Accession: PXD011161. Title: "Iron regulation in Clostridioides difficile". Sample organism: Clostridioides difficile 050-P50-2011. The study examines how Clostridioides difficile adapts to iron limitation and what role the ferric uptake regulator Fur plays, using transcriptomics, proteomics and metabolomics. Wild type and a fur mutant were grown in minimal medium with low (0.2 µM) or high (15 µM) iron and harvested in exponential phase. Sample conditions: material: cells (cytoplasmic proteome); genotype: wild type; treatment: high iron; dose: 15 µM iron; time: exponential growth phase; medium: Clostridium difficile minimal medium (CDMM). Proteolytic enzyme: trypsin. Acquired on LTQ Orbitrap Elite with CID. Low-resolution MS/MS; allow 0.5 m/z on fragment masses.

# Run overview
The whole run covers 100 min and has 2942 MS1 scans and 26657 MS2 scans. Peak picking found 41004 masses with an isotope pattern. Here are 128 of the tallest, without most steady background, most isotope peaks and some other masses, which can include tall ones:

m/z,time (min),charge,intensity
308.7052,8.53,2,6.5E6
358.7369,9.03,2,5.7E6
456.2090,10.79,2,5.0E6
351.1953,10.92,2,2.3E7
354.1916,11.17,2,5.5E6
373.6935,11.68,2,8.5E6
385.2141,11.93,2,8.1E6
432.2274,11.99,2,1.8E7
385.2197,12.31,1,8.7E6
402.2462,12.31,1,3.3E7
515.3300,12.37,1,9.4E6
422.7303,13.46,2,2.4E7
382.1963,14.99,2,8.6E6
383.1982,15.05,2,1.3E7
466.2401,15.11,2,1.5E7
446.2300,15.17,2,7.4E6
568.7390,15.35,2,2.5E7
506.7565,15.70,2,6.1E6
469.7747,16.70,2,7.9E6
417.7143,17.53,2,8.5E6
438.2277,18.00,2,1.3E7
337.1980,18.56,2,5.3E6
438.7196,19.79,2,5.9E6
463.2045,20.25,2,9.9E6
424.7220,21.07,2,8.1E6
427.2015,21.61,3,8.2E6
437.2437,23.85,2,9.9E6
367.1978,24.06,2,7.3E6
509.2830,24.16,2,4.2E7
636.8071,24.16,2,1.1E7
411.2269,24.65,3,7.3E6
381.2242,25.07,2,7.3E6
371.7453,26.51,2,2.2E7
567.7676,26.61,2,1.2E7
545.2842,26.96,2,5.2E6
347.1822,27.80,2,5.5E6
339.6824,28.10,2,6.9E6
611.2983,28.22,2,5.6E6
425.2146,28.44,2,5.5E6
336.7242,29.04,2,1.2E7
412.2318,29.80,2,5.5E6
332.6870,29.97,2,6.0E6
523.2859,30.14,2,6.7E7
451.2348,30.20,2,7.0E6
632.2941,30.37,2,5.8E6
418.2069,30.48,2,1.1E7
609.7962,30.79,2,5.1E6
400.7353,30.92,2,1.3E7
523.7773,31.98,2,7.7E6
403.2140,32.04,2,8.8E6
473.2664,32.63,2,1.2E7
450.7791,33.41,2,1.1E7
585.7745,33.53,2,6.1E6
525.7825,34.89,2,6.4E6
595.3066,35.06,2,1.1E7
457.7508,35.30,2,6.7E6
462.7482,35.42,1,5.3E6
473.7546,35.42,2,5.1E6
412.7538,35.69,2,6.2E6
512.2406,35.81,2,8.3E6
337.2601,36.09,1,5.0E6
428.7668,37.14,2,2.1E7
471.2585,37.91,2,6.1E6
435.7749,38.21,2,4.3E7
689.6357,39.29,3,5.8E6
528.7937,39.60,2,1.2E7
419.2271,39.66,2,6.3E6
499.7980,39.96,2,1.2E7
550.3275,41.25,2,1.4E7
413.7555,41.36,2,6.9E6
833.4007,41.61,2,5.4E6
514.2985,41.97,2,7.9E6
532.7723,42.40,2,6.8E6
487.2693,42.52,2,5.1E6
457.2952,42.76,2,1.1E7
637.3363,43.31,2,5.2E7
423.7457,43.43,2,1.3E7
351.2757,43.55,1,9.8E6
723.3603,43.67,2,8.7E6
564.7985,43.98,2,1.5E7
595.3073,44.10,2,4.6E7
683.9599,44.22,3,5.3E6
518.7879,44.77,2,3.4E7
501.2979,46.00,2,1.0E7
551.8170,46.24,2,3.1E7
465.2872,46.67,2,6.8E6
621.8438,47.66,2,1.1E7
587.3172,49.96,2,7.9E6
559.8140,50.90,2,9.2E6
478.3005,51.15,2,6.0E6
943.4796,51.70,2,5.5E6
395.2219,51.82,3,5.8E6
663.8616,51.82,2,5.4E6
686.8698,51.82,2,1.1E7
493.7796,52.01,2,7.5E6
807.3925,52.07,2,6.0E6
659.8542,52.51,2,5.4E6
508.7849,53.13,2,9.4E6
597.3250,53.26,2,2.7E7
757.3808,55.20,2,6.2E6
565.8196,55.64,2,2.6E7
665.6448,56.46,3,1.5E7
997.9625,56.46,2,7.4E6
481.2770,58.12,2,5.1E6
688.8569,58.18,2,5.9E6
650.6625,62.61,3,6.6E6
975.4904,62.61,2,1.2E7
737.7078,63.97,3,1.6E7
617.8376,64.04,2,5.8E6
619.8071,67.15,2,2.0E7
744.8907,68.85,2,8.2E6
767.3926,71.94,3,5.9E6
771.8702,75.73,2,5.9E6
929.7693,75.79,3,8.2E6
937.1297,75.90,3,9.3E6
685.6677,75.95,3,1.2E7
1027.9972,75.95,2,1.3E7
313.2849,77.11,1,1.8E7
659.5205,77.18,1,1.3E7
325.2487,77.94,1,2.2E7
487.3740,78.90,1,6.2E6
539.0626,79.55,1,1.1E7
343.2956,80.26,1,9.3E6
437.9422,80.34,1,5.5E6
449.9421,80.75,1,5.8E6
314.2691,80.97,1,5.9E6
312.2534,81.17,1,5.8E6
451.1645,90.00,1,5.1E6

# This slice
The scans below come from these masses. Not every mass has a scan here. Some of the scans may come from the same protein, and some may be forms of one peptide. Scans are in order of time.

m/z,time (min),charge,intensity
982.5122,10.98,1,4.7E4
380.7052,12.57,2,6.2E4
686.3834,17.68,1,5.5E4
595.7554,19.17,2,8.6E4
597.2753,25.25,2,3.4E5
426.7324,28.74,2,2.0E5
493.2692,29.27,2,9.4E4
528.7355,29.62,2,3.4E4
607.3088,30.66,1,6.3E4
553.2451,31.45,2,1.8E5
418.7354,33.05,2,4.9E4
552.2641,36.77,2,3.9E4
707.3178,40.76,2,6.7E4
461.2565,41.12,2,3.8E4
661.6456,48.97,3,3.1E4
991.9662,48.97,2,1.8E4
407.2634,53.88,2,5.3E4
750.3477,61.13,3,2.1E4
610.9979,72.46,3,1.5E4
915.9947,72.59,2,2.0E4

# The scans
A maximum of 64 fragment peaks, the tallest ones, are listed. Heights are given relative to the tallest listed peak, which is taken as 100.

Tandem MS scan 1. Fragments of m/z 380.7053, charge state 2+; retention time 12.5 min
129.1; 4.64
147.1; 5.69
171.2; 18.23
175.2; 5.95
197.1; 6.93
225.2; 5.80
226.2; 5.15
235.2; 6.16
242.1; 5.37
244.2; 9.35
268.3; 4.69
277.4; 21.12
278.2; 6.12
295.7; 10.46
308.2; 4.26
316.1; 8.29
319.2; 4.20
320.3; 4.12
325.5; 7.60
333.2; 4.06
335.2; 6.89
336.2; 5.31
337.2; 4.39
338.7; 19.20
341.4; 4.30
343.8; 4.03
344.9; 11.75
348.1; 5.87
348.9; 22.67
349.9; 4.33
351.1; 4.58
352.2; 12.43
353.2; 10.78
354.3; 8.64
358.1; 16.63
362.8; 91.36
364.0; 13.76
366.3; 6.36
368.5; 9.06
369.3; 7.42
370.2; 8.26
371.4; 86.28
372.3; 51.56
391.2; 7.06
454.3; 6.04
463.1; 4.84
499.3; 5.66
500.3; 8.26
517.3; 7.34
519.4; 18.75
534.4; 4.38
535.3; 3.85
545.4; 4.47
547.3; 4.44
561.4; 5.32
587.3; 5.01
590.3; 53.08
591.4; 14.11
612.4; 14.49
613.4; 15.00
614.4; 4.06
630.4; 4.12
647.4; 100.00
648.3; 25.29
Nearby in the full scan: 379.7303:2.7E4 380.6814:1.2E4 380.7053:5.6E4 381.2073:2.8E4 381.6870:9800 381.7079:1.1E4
Interpreted peaks: 147.1 (y1) | 244.2 (y2) | 391.2 (y3) | 519.4 (y4) | 590.3 (y5) | 295.7 (y5 2+) | 647.4 (y6) | 171.2 (b2) | 242.1 (b3) | 370.2 (b4) | 517.3 (b5) | 129.1 (y1-H2O) | 352.2 (b4-H2O) | 499.3 (b5-H2O) | 500.3 (b5-NH3) | 371.4 (precursor-H2O 2+) | 591.4 (y5 13C) | 648.3 (y6 13C)
Match: IGAQM[+15.9949]PK - 0.99
Protein: ATP-dependent zinc metalloprotease FtsH (ftsH1, A0AAX3GV60)

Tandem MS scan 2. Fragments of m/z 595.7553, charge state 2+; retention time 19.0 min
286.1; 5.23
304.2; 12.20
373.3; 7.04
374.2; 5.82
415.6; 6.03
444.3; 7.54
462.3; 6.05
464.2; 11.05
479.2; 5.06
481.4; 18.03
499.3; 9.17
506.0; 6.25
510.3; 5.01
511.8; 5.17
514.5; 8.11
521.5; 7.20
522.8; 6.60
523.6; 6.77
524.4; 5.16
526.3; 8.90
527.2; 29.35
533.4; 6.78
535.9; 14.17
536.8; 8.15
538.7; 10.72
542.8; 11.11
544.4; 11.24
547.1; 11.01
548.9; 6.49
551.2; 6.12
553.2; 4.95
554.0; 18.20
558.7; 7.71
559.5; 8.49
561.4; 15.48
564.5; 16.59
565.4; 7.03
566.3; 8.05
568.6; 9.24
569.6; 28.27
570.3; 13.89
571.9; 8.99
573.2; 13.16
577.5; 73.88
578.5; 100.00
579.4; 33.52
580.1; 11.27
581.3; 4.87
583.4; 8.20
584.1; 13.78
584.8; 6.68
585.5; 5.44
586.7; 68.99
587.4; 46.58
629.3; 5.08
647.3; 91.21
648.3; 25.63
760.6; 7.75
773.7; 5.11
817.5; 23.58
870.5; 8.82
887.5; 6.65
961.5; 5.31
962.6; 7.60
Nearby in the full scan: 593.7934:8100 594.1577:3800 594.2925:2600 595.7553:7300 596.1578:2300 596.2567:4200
Interpreted peaks: 304.2 (y2) | 533.4 (y4) | 647.3 (y6) | 760.6 (y7) | 817.5 (y8) | 961.5 (y10) | 481.4 (y10 2+) | 544.4 (b6) | 629.3 (y6-H2O) | 526.3 (b6-H2O) | 527.2 (b6-NH3) | 583.4 (b7-H2O) | 870.5 (b10-NH3) | 586.7 (precursor-H2O 2+) | 648.3 (y6 13C)
Match: DNGSGLGGNDER - 0.99
Protein: ATP-dependent zinc metalloprotease FtsH (ftsH1, A0AAX3GV60)

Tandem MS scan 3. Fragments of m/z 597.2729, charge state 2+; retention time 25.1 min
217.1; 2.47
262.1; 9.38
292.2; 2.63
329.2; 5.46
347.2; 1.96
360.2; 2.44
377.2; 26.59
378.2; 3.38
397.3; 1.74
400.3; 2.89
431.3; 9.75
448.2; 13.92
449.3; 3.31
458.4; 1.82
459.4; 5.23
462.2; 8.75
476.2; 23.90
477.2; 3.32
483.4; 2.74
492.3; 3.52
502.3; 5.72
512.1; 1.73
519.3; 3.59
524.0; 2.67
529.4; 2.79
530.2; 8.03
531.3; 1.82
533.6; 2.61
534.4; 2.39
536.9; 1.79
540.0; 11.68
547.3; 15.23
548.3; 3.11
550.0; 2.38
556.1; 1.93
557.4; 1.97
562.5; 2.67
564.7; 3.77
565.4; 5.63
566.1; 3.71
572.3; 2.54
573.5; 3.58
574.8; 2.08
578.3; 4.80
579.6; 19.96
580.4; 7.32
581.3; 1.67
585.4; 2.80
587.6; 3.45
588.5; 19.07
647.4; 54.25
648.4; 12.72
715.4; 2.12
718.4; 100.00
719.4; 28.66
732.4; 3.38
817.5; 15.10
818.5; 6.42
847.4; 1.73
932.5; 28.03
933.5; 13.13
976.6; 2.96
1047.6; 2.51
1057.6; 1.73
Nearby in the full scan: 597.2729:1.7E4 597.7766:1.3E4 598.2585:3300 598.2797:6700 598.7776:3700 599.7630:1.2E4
Interpreted peaks: 347.2 (y3) | 462.2 (y4) | 647.4 (y6) | 718.4 (y7) | 817.5 (y8) | 932.5 (y9) | 524.0 (y10 2+) | 262.1 (b2) | 377.2 (b3) | 476.2 (b4) | 547.3 (b5) | 732.4 (b7) | 847.4 (b8) | 976.6 (b9) | 1047.6 (b10) | 329.2 (y3-H2O) | 572.3 (y5-H2O) | 360.2 (b3-NH3) | 529.4 (b5-H2O) | 530.2 (b5-NH3) | 715.4 (b7-NH3) | 448.2 (a4) | 519.3 (a5) | 588.5 (precursor-H2O 2+) | 378.2 (b3 13C) | 477.2 (b4 13C) | 531.3 (b5-NH3 13C) | 548.3 (b5 13C) | 648.4 (y6 13C) | 719.4 (y7 13C) | 818.5 (y8 13C) | 933.5 (y9 13C)
Match: FNDVAGQDEAK - 0.99
Protein: ATP-dependent zinc metalloprotease FtsH (ftsH1, A0AAX3GV60)

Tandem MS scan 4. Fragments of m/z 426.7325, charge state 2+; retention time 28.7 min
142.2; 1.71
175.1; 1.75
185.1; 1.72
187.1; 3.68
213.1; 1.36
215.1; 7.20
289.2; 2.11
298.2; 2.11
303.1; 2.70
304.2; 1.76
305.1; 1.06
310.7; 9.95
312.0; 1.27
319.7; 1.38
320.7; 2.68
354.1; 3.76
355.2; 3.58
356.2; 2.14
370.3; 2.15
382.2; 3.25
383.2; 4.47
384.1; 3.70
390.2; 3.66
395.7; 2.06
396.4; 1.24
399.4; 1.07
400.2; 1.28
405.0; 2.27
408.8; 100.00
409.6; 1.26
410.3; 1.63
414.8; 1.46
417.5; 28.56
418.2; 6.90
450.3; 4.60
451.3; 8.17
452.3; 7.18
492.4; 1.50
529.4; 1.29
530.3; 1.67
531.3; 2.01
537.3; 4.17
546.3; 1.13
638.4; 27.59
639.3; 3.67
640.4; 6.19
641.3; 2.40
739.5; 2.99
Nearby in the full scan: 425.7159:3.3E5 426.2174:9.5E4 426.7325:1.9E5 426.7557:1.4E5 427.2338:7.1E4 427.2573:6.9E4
Interpreted peaks: 289.2 (y3) | 390.2 (y4) | 537.3 (y5) | 638.4 (y6) | 739.5 (y7) | 370.3 (y7 2+) | 310.7 (y6-H2O 2+) | 298.2 (b3-H2O) | 187.1 (a2) | 417.5 (precursor-H2O 2+) | 639.3 (y6 13C)
Match: ITTFTGGR - 0.99
Protein: ATP-dependent zinc metalloprotease FtsH (ftsH1, A0AAX3GV60)

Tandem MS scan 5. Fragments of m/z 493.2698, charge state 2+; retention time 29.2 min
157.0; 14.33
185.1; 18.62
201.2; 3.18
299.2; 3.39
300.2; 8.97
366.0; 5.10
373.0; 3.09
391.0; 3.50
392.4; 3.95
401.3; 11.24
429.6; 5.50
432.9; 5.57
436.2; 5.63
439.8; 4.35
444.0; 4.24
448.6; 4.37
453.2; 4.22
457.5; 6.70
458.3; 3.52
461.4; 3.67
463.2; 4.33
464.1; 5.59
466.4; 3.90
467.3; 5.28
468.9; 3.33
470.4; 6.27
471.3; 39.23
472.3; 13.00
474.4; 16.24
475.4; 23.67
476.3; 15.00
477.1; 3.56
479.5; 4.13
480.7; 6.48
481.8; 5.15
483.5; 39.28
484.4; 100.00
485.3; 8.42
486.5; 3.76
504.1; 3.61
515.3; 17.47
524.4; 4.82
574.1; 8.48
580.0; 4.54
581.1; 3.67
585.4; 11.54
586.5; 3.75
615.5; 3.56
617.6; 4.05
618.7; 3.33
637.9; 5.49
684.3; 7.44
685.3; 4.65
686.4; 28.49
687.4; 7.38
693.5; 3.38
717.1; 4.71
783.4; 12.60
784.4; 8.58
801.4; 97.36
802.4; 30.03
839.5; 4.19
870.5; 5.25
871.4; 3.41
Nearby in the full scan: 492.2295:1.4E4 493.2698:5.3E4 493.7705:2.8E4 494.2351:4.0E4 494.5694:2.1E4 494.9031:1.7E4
Interpreted peaks: 471.3 (y4) | 585.4 (y5) | 686.4 (y6) | 801.4 (y7) | 185.1 (b2) | 300.2 (b3) | 401.3 (b4) | 515.3 (b5) | 839.5 (b8) | 783.4 (y7-H2O) | 157.0 (a2) | 484.4 (precursor-H2O 2+) | 472.3 (y4 13C) | 586.5 (y5 13C) | 687.4 (y6 13C) | 802.4 (y7 13C)
Match: ALDTNPNLK - 0.99
Protein: DNA polymerase III subunit alpha (dnaE, A0AAX3H362)

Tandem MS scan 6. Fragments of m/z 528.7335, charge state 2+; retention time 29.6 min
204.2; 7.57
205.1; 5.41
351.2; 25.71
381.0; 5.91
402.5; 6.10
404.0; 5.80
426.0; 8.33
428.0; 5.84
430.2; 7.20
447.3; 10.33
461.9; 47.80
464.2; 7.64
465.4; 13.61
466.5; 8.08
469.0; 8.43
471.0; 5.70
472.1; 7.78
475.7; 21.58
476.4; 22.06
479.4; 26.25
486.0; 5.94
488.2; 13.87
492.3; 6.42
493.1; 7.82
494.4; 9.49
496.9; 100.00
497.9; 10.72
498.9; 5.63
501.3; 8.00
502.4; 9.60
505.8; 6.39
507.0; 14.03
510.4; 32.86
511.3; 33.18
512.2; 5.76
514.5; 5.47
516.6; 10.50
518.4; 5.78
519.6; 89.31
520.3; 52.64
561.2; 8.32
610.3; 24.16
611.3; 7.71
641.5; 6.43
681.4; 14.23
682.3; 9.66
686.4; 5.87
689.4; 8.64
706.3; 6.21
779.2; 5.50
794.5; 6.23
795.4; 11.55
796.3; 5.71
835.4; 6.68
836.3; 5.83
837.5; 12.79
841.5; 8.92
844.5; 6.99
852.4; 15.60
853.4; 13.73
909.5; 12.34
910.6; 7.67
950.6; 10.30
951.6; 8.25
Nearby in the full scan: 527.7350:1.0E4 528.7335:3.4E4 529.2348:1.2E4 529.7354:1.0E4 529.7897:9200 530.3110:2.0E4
Interpreted peaks: 204.2 (y2) | 351.2 (y3) | 479.4 (y4) | 610.3 (y5) | 681.4 (y6) | 795.4 (y7) | 852.4 (y8) | 909.5 (y9) | 447.3 (b5) | 706.3 (b7) | 430.2 (b5-NH3) | 561.2 (b6-NH3) | 689.4 (b7-NH3) | 519.6 (precursor-H2O 2+) | 611.3 (y5 13C) | 796.3 (y7 13C)
Match: M[+15.9949]GGNAMQFGK - 0.99
Protein: ATP-dependent zinc metalloprotease FtsH (ftsH1, A0AAX3GV60)

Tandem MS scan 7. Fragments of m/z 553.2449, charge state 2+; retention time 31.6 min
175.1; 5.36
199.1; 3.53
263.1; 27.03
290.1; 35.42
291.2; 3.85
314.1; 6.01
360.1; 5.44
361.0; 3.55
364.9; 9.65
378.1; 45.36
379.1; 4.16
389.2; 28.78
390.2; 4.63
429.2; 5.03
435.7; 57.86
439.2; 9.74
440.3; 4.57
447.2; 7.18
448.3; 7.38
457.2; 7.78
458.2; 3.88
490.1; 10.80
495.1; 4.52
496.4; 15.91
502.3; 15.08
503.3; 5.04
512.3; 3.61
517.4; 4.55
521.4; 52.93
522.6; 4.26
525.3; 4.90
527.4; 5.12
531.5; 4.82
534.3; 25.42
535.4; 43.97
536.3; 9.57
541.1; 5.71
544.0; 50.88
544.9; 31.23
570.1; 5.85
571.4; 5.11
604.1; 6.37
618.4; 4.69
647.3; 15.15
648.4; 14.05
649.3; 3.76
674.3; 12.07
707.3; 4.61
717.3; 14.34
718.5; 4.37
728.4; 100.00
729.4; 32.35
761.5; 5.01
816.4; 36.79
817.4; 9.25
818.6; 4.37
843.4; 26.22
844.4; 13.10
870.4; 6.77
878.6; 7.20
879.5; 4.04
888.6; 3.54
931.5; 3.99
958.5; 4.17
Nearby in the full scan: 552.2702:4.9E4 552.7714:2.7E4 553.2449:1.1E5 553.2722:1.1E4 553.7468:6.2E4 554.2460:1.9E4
Interpreted peaks: 175.1 (y1) | 290.1 (y2) | 389.2 (y3) | 502.3 (y4) | 728.4 (y6) | 364.9 (y6 2+) | 843.4 (y7) | 958.5 (y8) | 263.1 (b2) | 378.1 (b3) | 604.1 (b5) | 717.3 (b6) | 816.4 (b7) | 931.5 (b8) | 360.1 (b3-H2O) | 457.2 (b4-H2O) | 544.0 (precursor-H2O 2+) | 379.1 (b3 13C) | 390.2 (y3 13C) | 503.3 (y4 13C) | 718.5 (b6 13C) | 729.4 (y6 13C) | 817.4 (b7 13C) | 844.4 (y7 13C)
Match: M[+15.9949]DDPELVDR - 0.99
Protein: ATP-dependent zinc metalloprotease FtsH (ftsH1, A0AAX3GV60)

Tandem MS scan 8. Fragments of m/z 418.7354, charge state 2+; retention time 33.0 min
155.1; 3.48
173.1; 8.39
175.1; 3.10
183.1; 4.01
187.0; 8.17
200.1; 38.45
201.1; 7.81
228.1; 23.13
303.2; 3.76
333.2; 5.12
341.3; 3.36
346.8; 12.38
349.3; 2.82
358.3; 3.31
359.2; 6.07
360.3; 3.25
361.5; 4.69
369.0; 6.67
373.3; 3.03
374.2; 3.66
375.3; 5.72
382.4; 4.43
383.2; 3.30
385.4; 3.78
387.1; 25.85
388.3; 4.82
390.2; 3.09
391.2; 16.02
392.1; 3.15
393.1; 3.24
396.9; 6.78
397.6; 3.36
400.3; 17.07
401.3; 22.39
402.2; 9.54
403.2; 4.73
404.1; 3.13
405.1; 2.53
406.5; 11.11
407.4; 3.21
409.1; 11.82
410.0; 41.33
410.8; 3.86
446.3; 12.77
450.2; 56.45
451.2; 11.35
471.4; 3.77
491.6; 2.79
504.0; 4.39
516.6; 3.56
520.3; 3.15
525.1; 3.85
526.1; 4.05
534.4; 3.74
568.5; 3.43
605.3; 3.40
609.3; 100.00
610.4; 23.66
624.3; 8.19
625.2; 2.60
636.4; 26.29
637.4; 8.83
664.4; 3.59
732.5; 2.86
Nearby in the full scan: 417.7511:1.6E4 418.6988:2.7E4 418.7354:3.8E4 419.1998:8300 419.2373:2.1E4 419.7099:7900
Interpreted peaks: 175.1 (y1) | 333.2 (y3) | 446.3 (y4) | 609.3 (y5) | 228.1 (b2) | 391.2 (b3) | 605.3 (b5) | 373.3 (b3-H2O) | 374.2 (b3-NH3) | 200.1 (a2) | 410.0 (precursor-H2O 2+) | 392.1 (b3 13C) | 610.4 (y5 13C)
Match: NIYITGR - 0.99
Protein: ATP-dependent zinc metalloprotease FtsH (ftsH1, A0AAX3GV60)

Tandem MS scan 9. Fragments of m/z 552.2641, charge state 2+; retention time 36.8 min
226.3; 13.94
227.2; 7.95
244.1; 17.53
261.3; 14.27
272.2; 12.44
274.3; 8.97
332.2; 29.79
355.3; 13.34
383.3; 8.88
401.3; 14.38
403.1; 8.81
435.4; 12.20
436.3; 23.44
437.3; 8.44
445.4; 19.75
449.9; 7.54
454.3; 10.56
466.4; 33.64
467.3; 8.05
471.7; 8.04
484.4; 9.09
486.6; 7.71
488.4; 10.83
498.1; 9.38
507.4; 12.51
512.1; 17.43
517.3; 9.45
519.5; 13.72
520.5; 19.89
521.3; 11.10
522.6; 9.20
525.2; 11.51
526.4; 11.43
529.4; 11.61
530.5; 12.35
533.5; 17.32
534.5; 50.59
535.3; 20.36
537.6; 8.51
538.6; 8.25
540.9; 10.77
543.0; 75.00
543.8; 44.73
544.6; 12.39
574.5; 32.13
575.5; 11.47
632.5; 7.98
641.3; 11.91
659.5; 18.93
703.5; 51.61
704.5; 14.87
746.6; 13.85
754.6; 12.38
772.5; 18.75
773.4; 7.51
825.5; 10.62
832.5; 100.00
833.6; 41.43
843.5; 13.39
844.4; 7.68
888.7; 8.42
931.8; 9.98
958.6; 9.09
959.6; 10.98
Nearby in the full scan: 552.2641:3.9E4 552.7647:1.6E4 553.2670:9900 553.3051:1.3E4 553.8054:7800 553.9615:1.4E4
Interpreted peaks: 261.3 (y2) | 332.2 (y3) | 445.4 (y4) | 574.5 (y5) | 703.5 (y6) | 832.5 (y7) | 466.4 (y8 2+) | 272.2 (b3) | 401.3 (b4) | 530.5 (b5) | 659.5 (b6) | 772.5 (b7) | 843.5 (b8) | 383.3 (b4-H2O) | 641.3 (b6-H2O) | 825.5 (b8-H2O) | 244.1 (a3 or y2-NH3) | 543.0 (precursor-H2O 2+) | 575.5 (y5 13C) | 704.5 (y6 13C) | 773.4 (b7 13C) | 833.6 (y7 13C) | 844.4 (b8 13C)
Match: N[+0.9840]GVEEEIANK - 0.99
Protein: DNA polymerase III subunit alpha (dnaE, A0AAX3H362)

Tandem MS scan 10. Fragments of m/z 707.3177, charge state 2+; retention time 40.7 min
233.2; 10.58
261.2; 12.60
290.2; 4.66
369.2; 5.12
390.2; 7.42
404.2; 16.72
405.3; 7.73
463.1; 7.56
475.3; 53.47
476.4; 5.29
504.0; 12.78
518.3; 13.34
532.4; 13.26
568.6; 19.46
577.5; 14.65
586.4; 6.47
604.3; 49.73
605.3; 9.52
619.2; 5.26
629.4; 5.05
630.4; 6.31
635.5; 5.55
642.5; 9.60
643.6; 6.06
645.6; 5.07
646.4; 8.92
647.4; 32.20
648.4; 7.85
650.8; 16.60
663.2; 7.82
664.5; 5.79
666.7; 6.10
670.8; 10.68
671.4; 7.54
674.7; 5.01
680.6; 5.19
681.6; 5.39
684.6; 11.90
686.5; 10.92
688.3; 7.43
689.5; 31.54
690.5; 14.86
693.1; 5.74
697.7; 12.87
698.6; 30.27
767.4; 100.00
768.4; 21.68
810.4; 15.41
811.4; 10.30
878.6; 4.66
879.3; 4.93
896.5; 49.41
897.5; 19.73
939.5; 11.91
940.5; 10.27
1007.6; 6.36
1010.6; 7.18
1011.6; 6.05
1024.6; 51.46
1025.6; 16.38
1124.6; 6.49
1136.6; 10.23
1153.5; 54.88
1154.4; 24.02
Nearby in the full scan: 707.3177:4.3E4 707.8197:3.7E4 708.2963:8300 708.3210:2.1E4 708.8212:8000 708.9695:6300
Interpreted peaks: 290.2 (y2) | 404.2 (y3) | 475.3 (y4) | 604.3 (y5) | 767.4 (y6) | 896.5 (y7) | 1024.6 (y8) | 1153.5 (y9) | 577.5 (y9 2+) | 650.8 (y10 2+) | 261.2 (b2) | 390.2 (b3) | 518.3 (b4) | 647.4 (b5) | 810.4 (b6) | 939.5 (b7) | 1010.6 (b8) | 1124.6 (b9) | 586.4 (y5-H2O) | 504.0 (y8-H2O 2+) | 1136.6 (y9-NH3) | 629.4 (b5-H2O) | 630.4 (b5-NH3) | 233.2 (a2) | 698.6 (precursor-H2O 2+) | 476.4 (y4 13C) | 605.3 (y5 13C) | 648.4 (b5 13C) | 768.4 (y6 13C) | 811.4 (b6 13C) | 897.5 (y7 13C) | 1025.6 (y8 13C) | 1154.4 (y9 13C)
Match: IFEQEYEANDR - 0.99
Protein: Uncharacterized protein (SAMEA3375112_03488, A0A9Q7T145)

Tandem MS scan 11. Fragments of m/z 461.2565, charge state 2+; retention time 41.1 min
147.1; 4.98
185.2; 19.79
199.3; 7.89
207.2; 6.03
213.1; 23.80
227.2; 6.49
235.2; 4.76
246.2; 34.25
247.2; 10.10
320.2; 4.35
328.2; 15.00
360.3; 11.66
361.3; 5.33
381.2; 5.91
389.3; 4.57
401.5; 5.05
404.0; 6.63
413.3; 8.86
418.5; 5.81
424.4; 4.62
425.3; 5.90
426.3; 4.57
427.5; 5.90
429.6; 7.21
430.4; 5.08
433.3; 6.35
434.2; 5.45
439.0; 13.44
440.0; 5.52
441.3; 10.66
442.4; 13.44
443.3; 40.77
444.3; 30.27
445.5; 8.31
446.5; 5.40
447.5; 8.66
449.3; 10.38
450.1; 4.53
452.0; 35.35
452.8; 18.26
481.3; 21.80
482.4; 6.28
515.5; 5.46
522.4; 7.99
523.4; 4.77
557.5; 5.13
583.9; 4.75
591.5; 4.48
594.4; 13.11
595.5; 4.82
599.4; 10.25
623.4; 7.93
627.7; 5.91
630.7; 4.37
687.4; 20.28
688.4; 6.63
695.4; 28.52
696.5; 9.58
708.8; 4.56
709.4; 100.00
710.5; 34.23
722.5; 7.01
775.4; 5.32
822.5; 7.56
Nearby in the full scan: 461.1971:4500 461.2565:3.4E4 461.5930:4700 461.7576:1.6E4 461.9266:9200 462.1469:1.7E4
Interpreted peaks: 147.1 (y1) | 424.4 (y3) | 481.3 (y4) | 594.4 (y5) | 709.4 (y6) | 822.5 (y7) | 213.1 (b2) | 328.2 (b3) | 441.3 (b4) | 775.4 (b7) | 185.2 (a2) | 413.3 (a4) | 452.0 (precursor-H2O 2+) | 482.4 (y4 13C) | 595.5 (y5 13C) | 710.5 (y6 13C)
Match: VLDIGYNK - 0.99
Protein: DNA polymerase III subunit alpha (dnaE, A0AAX3H362)

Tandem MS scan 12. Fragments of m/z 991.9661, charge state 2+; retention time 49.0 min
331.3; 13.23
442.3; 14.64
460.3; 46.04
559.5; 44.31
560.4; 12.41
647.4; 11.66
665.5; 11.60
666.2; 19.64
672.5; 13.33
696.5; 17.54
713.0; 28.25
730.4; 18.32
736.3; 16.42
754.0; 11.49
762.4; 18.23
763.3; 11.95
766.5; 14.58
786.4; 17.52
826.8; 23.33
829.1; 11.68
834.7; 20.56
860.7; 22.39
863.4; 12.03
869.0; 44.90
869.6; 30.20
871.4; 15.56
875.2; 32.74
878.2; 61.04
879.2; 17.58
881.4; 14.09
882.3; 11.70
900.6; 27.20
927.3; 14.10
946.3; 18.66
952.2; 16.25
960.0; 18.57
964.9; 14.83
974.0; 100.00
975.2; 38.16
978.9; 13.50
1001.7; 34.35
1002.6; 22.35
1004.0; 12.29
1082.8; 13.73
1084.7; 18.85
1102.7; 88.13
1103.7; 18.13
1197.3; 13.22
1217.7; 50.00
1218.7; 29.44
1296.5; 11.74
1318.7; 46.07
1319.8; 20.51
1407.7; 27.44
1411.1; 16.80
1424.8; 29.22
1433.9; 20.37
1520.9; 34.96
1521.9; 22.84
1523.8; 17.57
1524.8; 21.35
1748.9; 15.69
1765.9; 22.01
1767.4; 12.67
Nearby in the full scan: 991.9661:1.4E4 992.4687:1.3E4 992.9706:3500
Interpreted peaks: 331.3 (y3) | 460.3 (y4) | 559.5 (y5) | 672.5 (y6) | 786.4 (y7) | 900.6 (y8) | 1001.7 (y9) | 1102.7 (y10) | 1217.7 (y11) | 1318.7 (y12) | 1433.9 (y13) | 1520.9 (y14) | 834.7 (y15 2+) | 878.2 (y16 2+) | 766.5 (b7) | 881.4 (b8) | 1424.8 (b13) | 1523.8 (b14) | 1765.9 (b16) | 1084.7 (y10-H2O) | 869.0 (y16-H2O 2+) | 863.4 (b8-H2O) | 1407.7 (b13-NH3) | 560.4 (y5 13C) | 1002.6 (y9 13C) | 1103.7 (y10 13C) | 1218.7 (y11 13C) | 1319.8 (y12 13C) | 1521.9 (y14 13C)
Match: IDSM[+15.9949]SDTDTTNNIVEIAK - 0.99
Protein: DNA polymerase III subunit alpha (dnaE, A0AAX3H362)

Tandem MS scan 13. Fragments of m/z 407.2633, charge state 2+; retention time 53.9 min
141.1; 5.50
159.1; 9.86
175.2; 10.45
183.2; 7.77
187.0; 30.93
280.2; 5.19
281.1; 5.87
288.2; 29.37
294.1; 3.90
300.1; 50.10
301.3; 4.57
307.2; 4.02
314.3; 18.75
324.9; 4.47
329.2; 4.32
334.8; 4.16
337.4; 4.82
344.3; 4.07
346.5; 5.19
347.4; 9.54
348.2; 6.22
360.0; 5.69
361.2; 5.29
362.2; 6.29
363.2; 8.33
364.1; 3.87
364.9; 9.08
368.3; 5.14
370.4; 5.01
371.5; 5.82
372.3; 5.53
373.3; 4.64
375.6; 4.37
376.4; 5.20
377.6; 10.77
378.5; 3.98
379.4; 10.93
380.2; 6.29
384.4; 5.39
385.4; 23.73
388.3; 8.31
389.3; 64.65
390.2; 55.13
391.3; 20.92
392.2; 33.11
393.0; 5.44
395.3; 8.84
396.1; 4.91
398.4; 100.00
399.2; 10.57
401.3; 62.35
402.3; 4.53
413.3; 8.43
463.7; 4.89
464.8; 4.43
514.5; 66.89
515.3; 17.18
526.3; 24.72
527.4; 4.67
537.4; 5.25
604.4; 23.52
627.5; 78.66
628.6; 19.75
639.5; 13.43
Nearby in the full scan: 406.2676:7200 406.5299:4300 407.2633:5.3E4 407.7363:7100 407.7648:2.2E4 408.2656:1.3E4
Interpreted peaks: 175.2 (y1) | 288.2 (y2) | 401.3 (y3) | 514.5 (y4) | 627.5 (y5) | 314.3 (y5 2+) | 187.0 (b2) | 300.1 (b3) | 413.3 (b4) | 526.3 (b5) | 639.5 (b6) | 395.3 (b4-H2O) | 159.1 (a2) | 398.4 (precursor-H2O 2+) | 402.3 (y3 13C) | 515.3 (y4 13C) | 527.4 (b5 13C) | 628.6 (y5 13C)
Match: GELLLIR - 0.99
Protein: Uncharacterized protein (SAMEA3375112_03488, A0A9Q7T145)

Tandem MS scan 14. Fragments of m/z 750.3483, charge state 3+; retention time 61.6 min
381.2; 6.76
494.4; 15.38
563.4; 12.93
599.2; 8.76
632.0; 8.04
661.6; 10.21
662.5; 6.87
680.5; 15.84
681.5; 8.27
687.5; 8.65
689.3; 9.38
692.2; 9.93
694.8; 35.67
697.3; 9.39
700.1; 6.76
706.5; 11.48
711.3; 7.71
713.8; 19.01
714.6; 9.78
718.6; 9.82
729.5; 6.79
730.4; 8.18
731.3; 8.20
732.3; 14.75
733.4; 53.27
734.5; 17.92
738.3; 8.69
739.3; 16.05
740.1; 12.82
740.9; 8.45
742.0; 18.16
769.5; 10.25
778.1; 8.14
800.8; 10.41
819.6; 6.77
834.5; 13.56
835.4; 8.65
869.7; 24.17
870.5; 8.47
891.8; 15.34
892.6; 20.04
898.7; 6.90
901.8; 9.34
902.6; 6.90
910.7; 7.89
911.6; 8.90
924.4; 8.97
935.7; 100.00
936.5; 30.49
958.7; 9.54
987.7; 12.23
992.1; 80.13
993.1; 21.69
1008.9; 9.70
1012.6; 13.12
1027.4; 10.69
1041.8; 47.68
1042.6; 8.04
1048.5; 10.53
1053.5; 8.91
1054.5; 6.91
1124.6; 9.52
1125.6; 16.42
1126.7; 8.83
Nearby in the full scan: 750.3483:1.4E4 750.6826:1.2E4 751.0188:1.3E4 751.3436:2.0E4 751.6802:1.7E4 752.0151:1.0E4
Interpreted peaks: 381.2 (y3) | 494.4 (y4) | 680.5 (y6) | 924.4 (y8) | 1053.5 (y9) | 1124.6 (y10) | 800.8 (y14 2+) | 910.7 (y16 2+) | 898.7 (b9) | 1125.6 (b11) | 599.2 (b12 2+) | 733.4 (b8-H2O) | 681.5 (y6 13C) | 734.5 (b8-H2O 13C) | 1054.5 (y9 13C) | 1126.7 (b11 13C)
Match: TSGALGYTM[+15.9949]QVAEDESVLM[+15.9949]SK - 0.90
Protein: ATP-dependent zinc metalloprotease FtsH (ftsH1, A0AAX3GV60)

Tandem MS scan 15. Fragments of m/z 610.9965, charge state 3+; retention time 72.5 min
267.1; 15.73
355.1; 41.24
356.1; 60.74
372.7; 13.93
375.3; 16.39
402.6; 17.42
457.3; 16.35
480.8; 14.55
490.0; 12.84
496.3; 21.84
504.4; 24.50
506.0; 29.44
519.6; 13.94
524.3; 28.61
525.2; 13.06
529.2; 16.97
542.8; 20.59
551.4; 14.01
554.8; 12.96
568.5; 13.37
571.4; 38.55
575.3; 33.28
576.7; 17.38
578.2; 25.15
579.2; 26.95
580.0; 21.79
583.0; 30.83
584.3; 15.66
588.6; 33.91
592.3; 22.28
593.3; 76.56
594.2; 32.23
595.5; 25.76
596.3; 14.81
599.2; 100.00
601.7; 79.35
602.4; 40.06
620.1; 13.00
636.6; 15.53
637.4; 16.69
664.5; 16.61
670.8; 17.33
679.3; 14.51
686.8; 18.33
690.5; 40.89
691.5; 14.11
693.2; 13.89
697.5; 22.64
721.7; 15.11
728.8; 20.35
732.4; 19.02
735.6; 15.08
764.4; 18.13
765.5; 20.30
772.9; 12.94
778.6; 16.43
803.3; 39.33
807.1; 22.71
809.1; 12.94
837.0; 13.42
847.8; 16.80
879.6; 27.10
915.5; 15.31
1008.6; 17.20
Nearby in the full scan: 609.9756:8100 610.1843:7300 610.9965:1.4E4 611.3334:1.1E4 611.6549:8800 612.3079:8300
Interpreted peaks: 375.3 (y3) | 504.4 (y4) | 575.3 (y5) | 690.5 (y6) | 803.3 (y7) | 588.6 (y11 2+) | 915.5 (b9) | 571.4 (b11 2+) | 664.5 (b13 2+) | 728.8 (b14 2+) | 524.3 (b5-H2O) | 525.2 (b5-H2O 13C) | 691.5 (y6 13C)
Match: ISDIINTGTIIDAEISR - 0.99
Protein: Diadenylate cyclase (ybbP, A0A031WEK5)

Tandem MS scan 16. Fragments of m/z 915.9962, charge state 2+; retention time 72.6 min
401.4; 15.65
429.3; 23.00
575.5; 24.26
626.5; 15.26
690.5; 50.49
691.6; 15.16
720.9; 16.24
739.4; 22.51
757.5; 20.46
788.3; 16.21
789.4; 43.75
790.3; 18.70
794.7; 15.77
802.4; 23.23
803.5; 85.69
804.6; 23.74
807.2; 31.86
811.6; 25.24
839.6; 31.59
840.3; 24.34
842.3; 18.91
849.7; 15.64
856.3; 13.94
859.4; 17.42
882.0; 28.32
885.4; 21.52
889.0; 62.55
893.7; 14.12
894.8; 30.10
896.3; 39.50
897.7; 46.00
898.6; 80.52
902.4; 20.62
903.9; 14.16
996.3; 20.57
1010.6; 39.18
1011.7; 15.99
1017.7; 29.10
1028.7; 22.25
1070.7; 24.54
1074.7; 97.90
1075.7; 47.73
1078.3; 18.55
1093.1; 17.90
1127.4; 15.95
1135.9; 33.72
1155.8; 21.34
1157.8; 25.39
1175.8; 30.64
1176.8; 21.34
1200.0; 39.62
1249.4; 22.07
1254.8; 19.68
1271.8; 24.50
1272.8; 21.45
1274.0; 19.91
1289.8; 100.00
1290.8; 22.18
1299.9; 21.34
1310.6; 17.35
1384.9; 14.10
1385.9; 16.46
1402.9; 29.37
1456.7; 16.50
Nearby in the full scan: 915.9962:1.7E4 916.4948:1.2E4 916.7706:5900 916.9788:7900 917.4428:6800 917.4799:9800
The same neutral mass as scan 15, at another charge and at about the same time. Shared peaks include scan 15's y5, y6 and y7.
Interpreted peaks: 575.5 (y5) | 690.5 (y6) | 803.5 (y7) | 1017.7 (y9) | 1074.7 (y10) | 1175.8 (y11) | 1289.8 (y12) | 1402.9 (y13) | 429.3 (b4) | 757.5 (b7) | 1028.7 (b10) | 1456.7 (b14) | 1157.8 (y11-H2O) | 1271.8 (y12-H2O) | 1384.9 (y13-H2O) | 1385.9 (y13-NH3) | 739.4 (b7-H2O) | 401.4 (a4) | 691.6 (y6 13C) | 804.6 (y7 13C) | 1075.7 (y10 13C) | 1176.8 (y11 13C) | 1290.8 (y12 13C)
Match: ISDIINTGTIIDAEISR - 0.99
Protein: Diadenylate cyclase (ybbP, A0A031WEK5)

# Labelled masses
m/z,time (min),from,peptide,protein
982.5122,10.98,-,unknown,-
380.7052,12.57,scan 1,IGAQM[+15.9949]PK,ftsH1
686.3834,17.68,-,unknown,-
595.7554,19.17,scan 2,DNGSGLGGNDER,ftsH1
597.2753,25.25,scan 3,FNDVAGQDEAK,ftsH1
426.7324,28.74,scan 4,ITTFTGGR,ftsH1
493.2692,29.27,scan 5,ALDTNPNLK,dnaE
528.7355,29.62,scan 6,M[+15.9949]GGNAMQFGK,ftsH1
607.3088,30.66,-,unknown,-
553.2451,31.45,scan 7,M[+15.9949]DDPELVDR,ftsH1
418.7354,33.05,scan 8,NIYITGR,ftsH1
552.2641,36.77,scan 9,N[+0.9840]GVEEEIANK,dnaE
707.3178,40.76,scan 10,IFEQEYEANDR,Uncharacterized protein (A0A9Q7T145)
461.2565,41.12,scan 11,VLDIGYNK,dnaE
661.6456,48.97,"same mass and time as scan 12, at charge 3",IDSM[+15.9949]SDTDTTNNIVEIAK,dnaE
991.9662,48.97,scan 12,IDSM[+15.9949]SDTDTTNNIVEIAK,dnaE
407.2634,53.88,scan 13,GELLLIR,Uncharacterized protein (A0A9Q7T145)
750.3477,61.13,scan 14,TSGALGYTM[+15.9949]QVAEDESVLM[+15.9949]SK,ftsH1
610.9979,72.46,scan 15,ISDIINTGTIIDAEISR,ybbP
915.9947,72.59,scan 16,ISDIINTGTIIDAEISR,ybbP

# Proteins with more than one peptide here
- Scans 1, 2, 3, 4, 6, 7, 8 and 14: 8 peptides of ATP-dependent zinc metalloprotease FtsH (ftsH1, A0AAX3GV60). These scans cover residues 76-91, 139-148, 163-173, 192-198, 273-284, 453-473 and 480-487 of its 605 residues.
- Scans 5, 9, 11 and 12: 4 peptides of DNA polymerase III subunit alpha (dnaE, A0AAX3H362). These scans cover residues 445-452, 471-479, 735-744 and 1118-1135 of its 1189 residues.
- Scans 10 and 13: 2 peptides of Uncharacterized protein (SAMEA3375112_03488, A0A9Q7T145). These scans cover residues 41-51 and 134-140 of its 145 residues.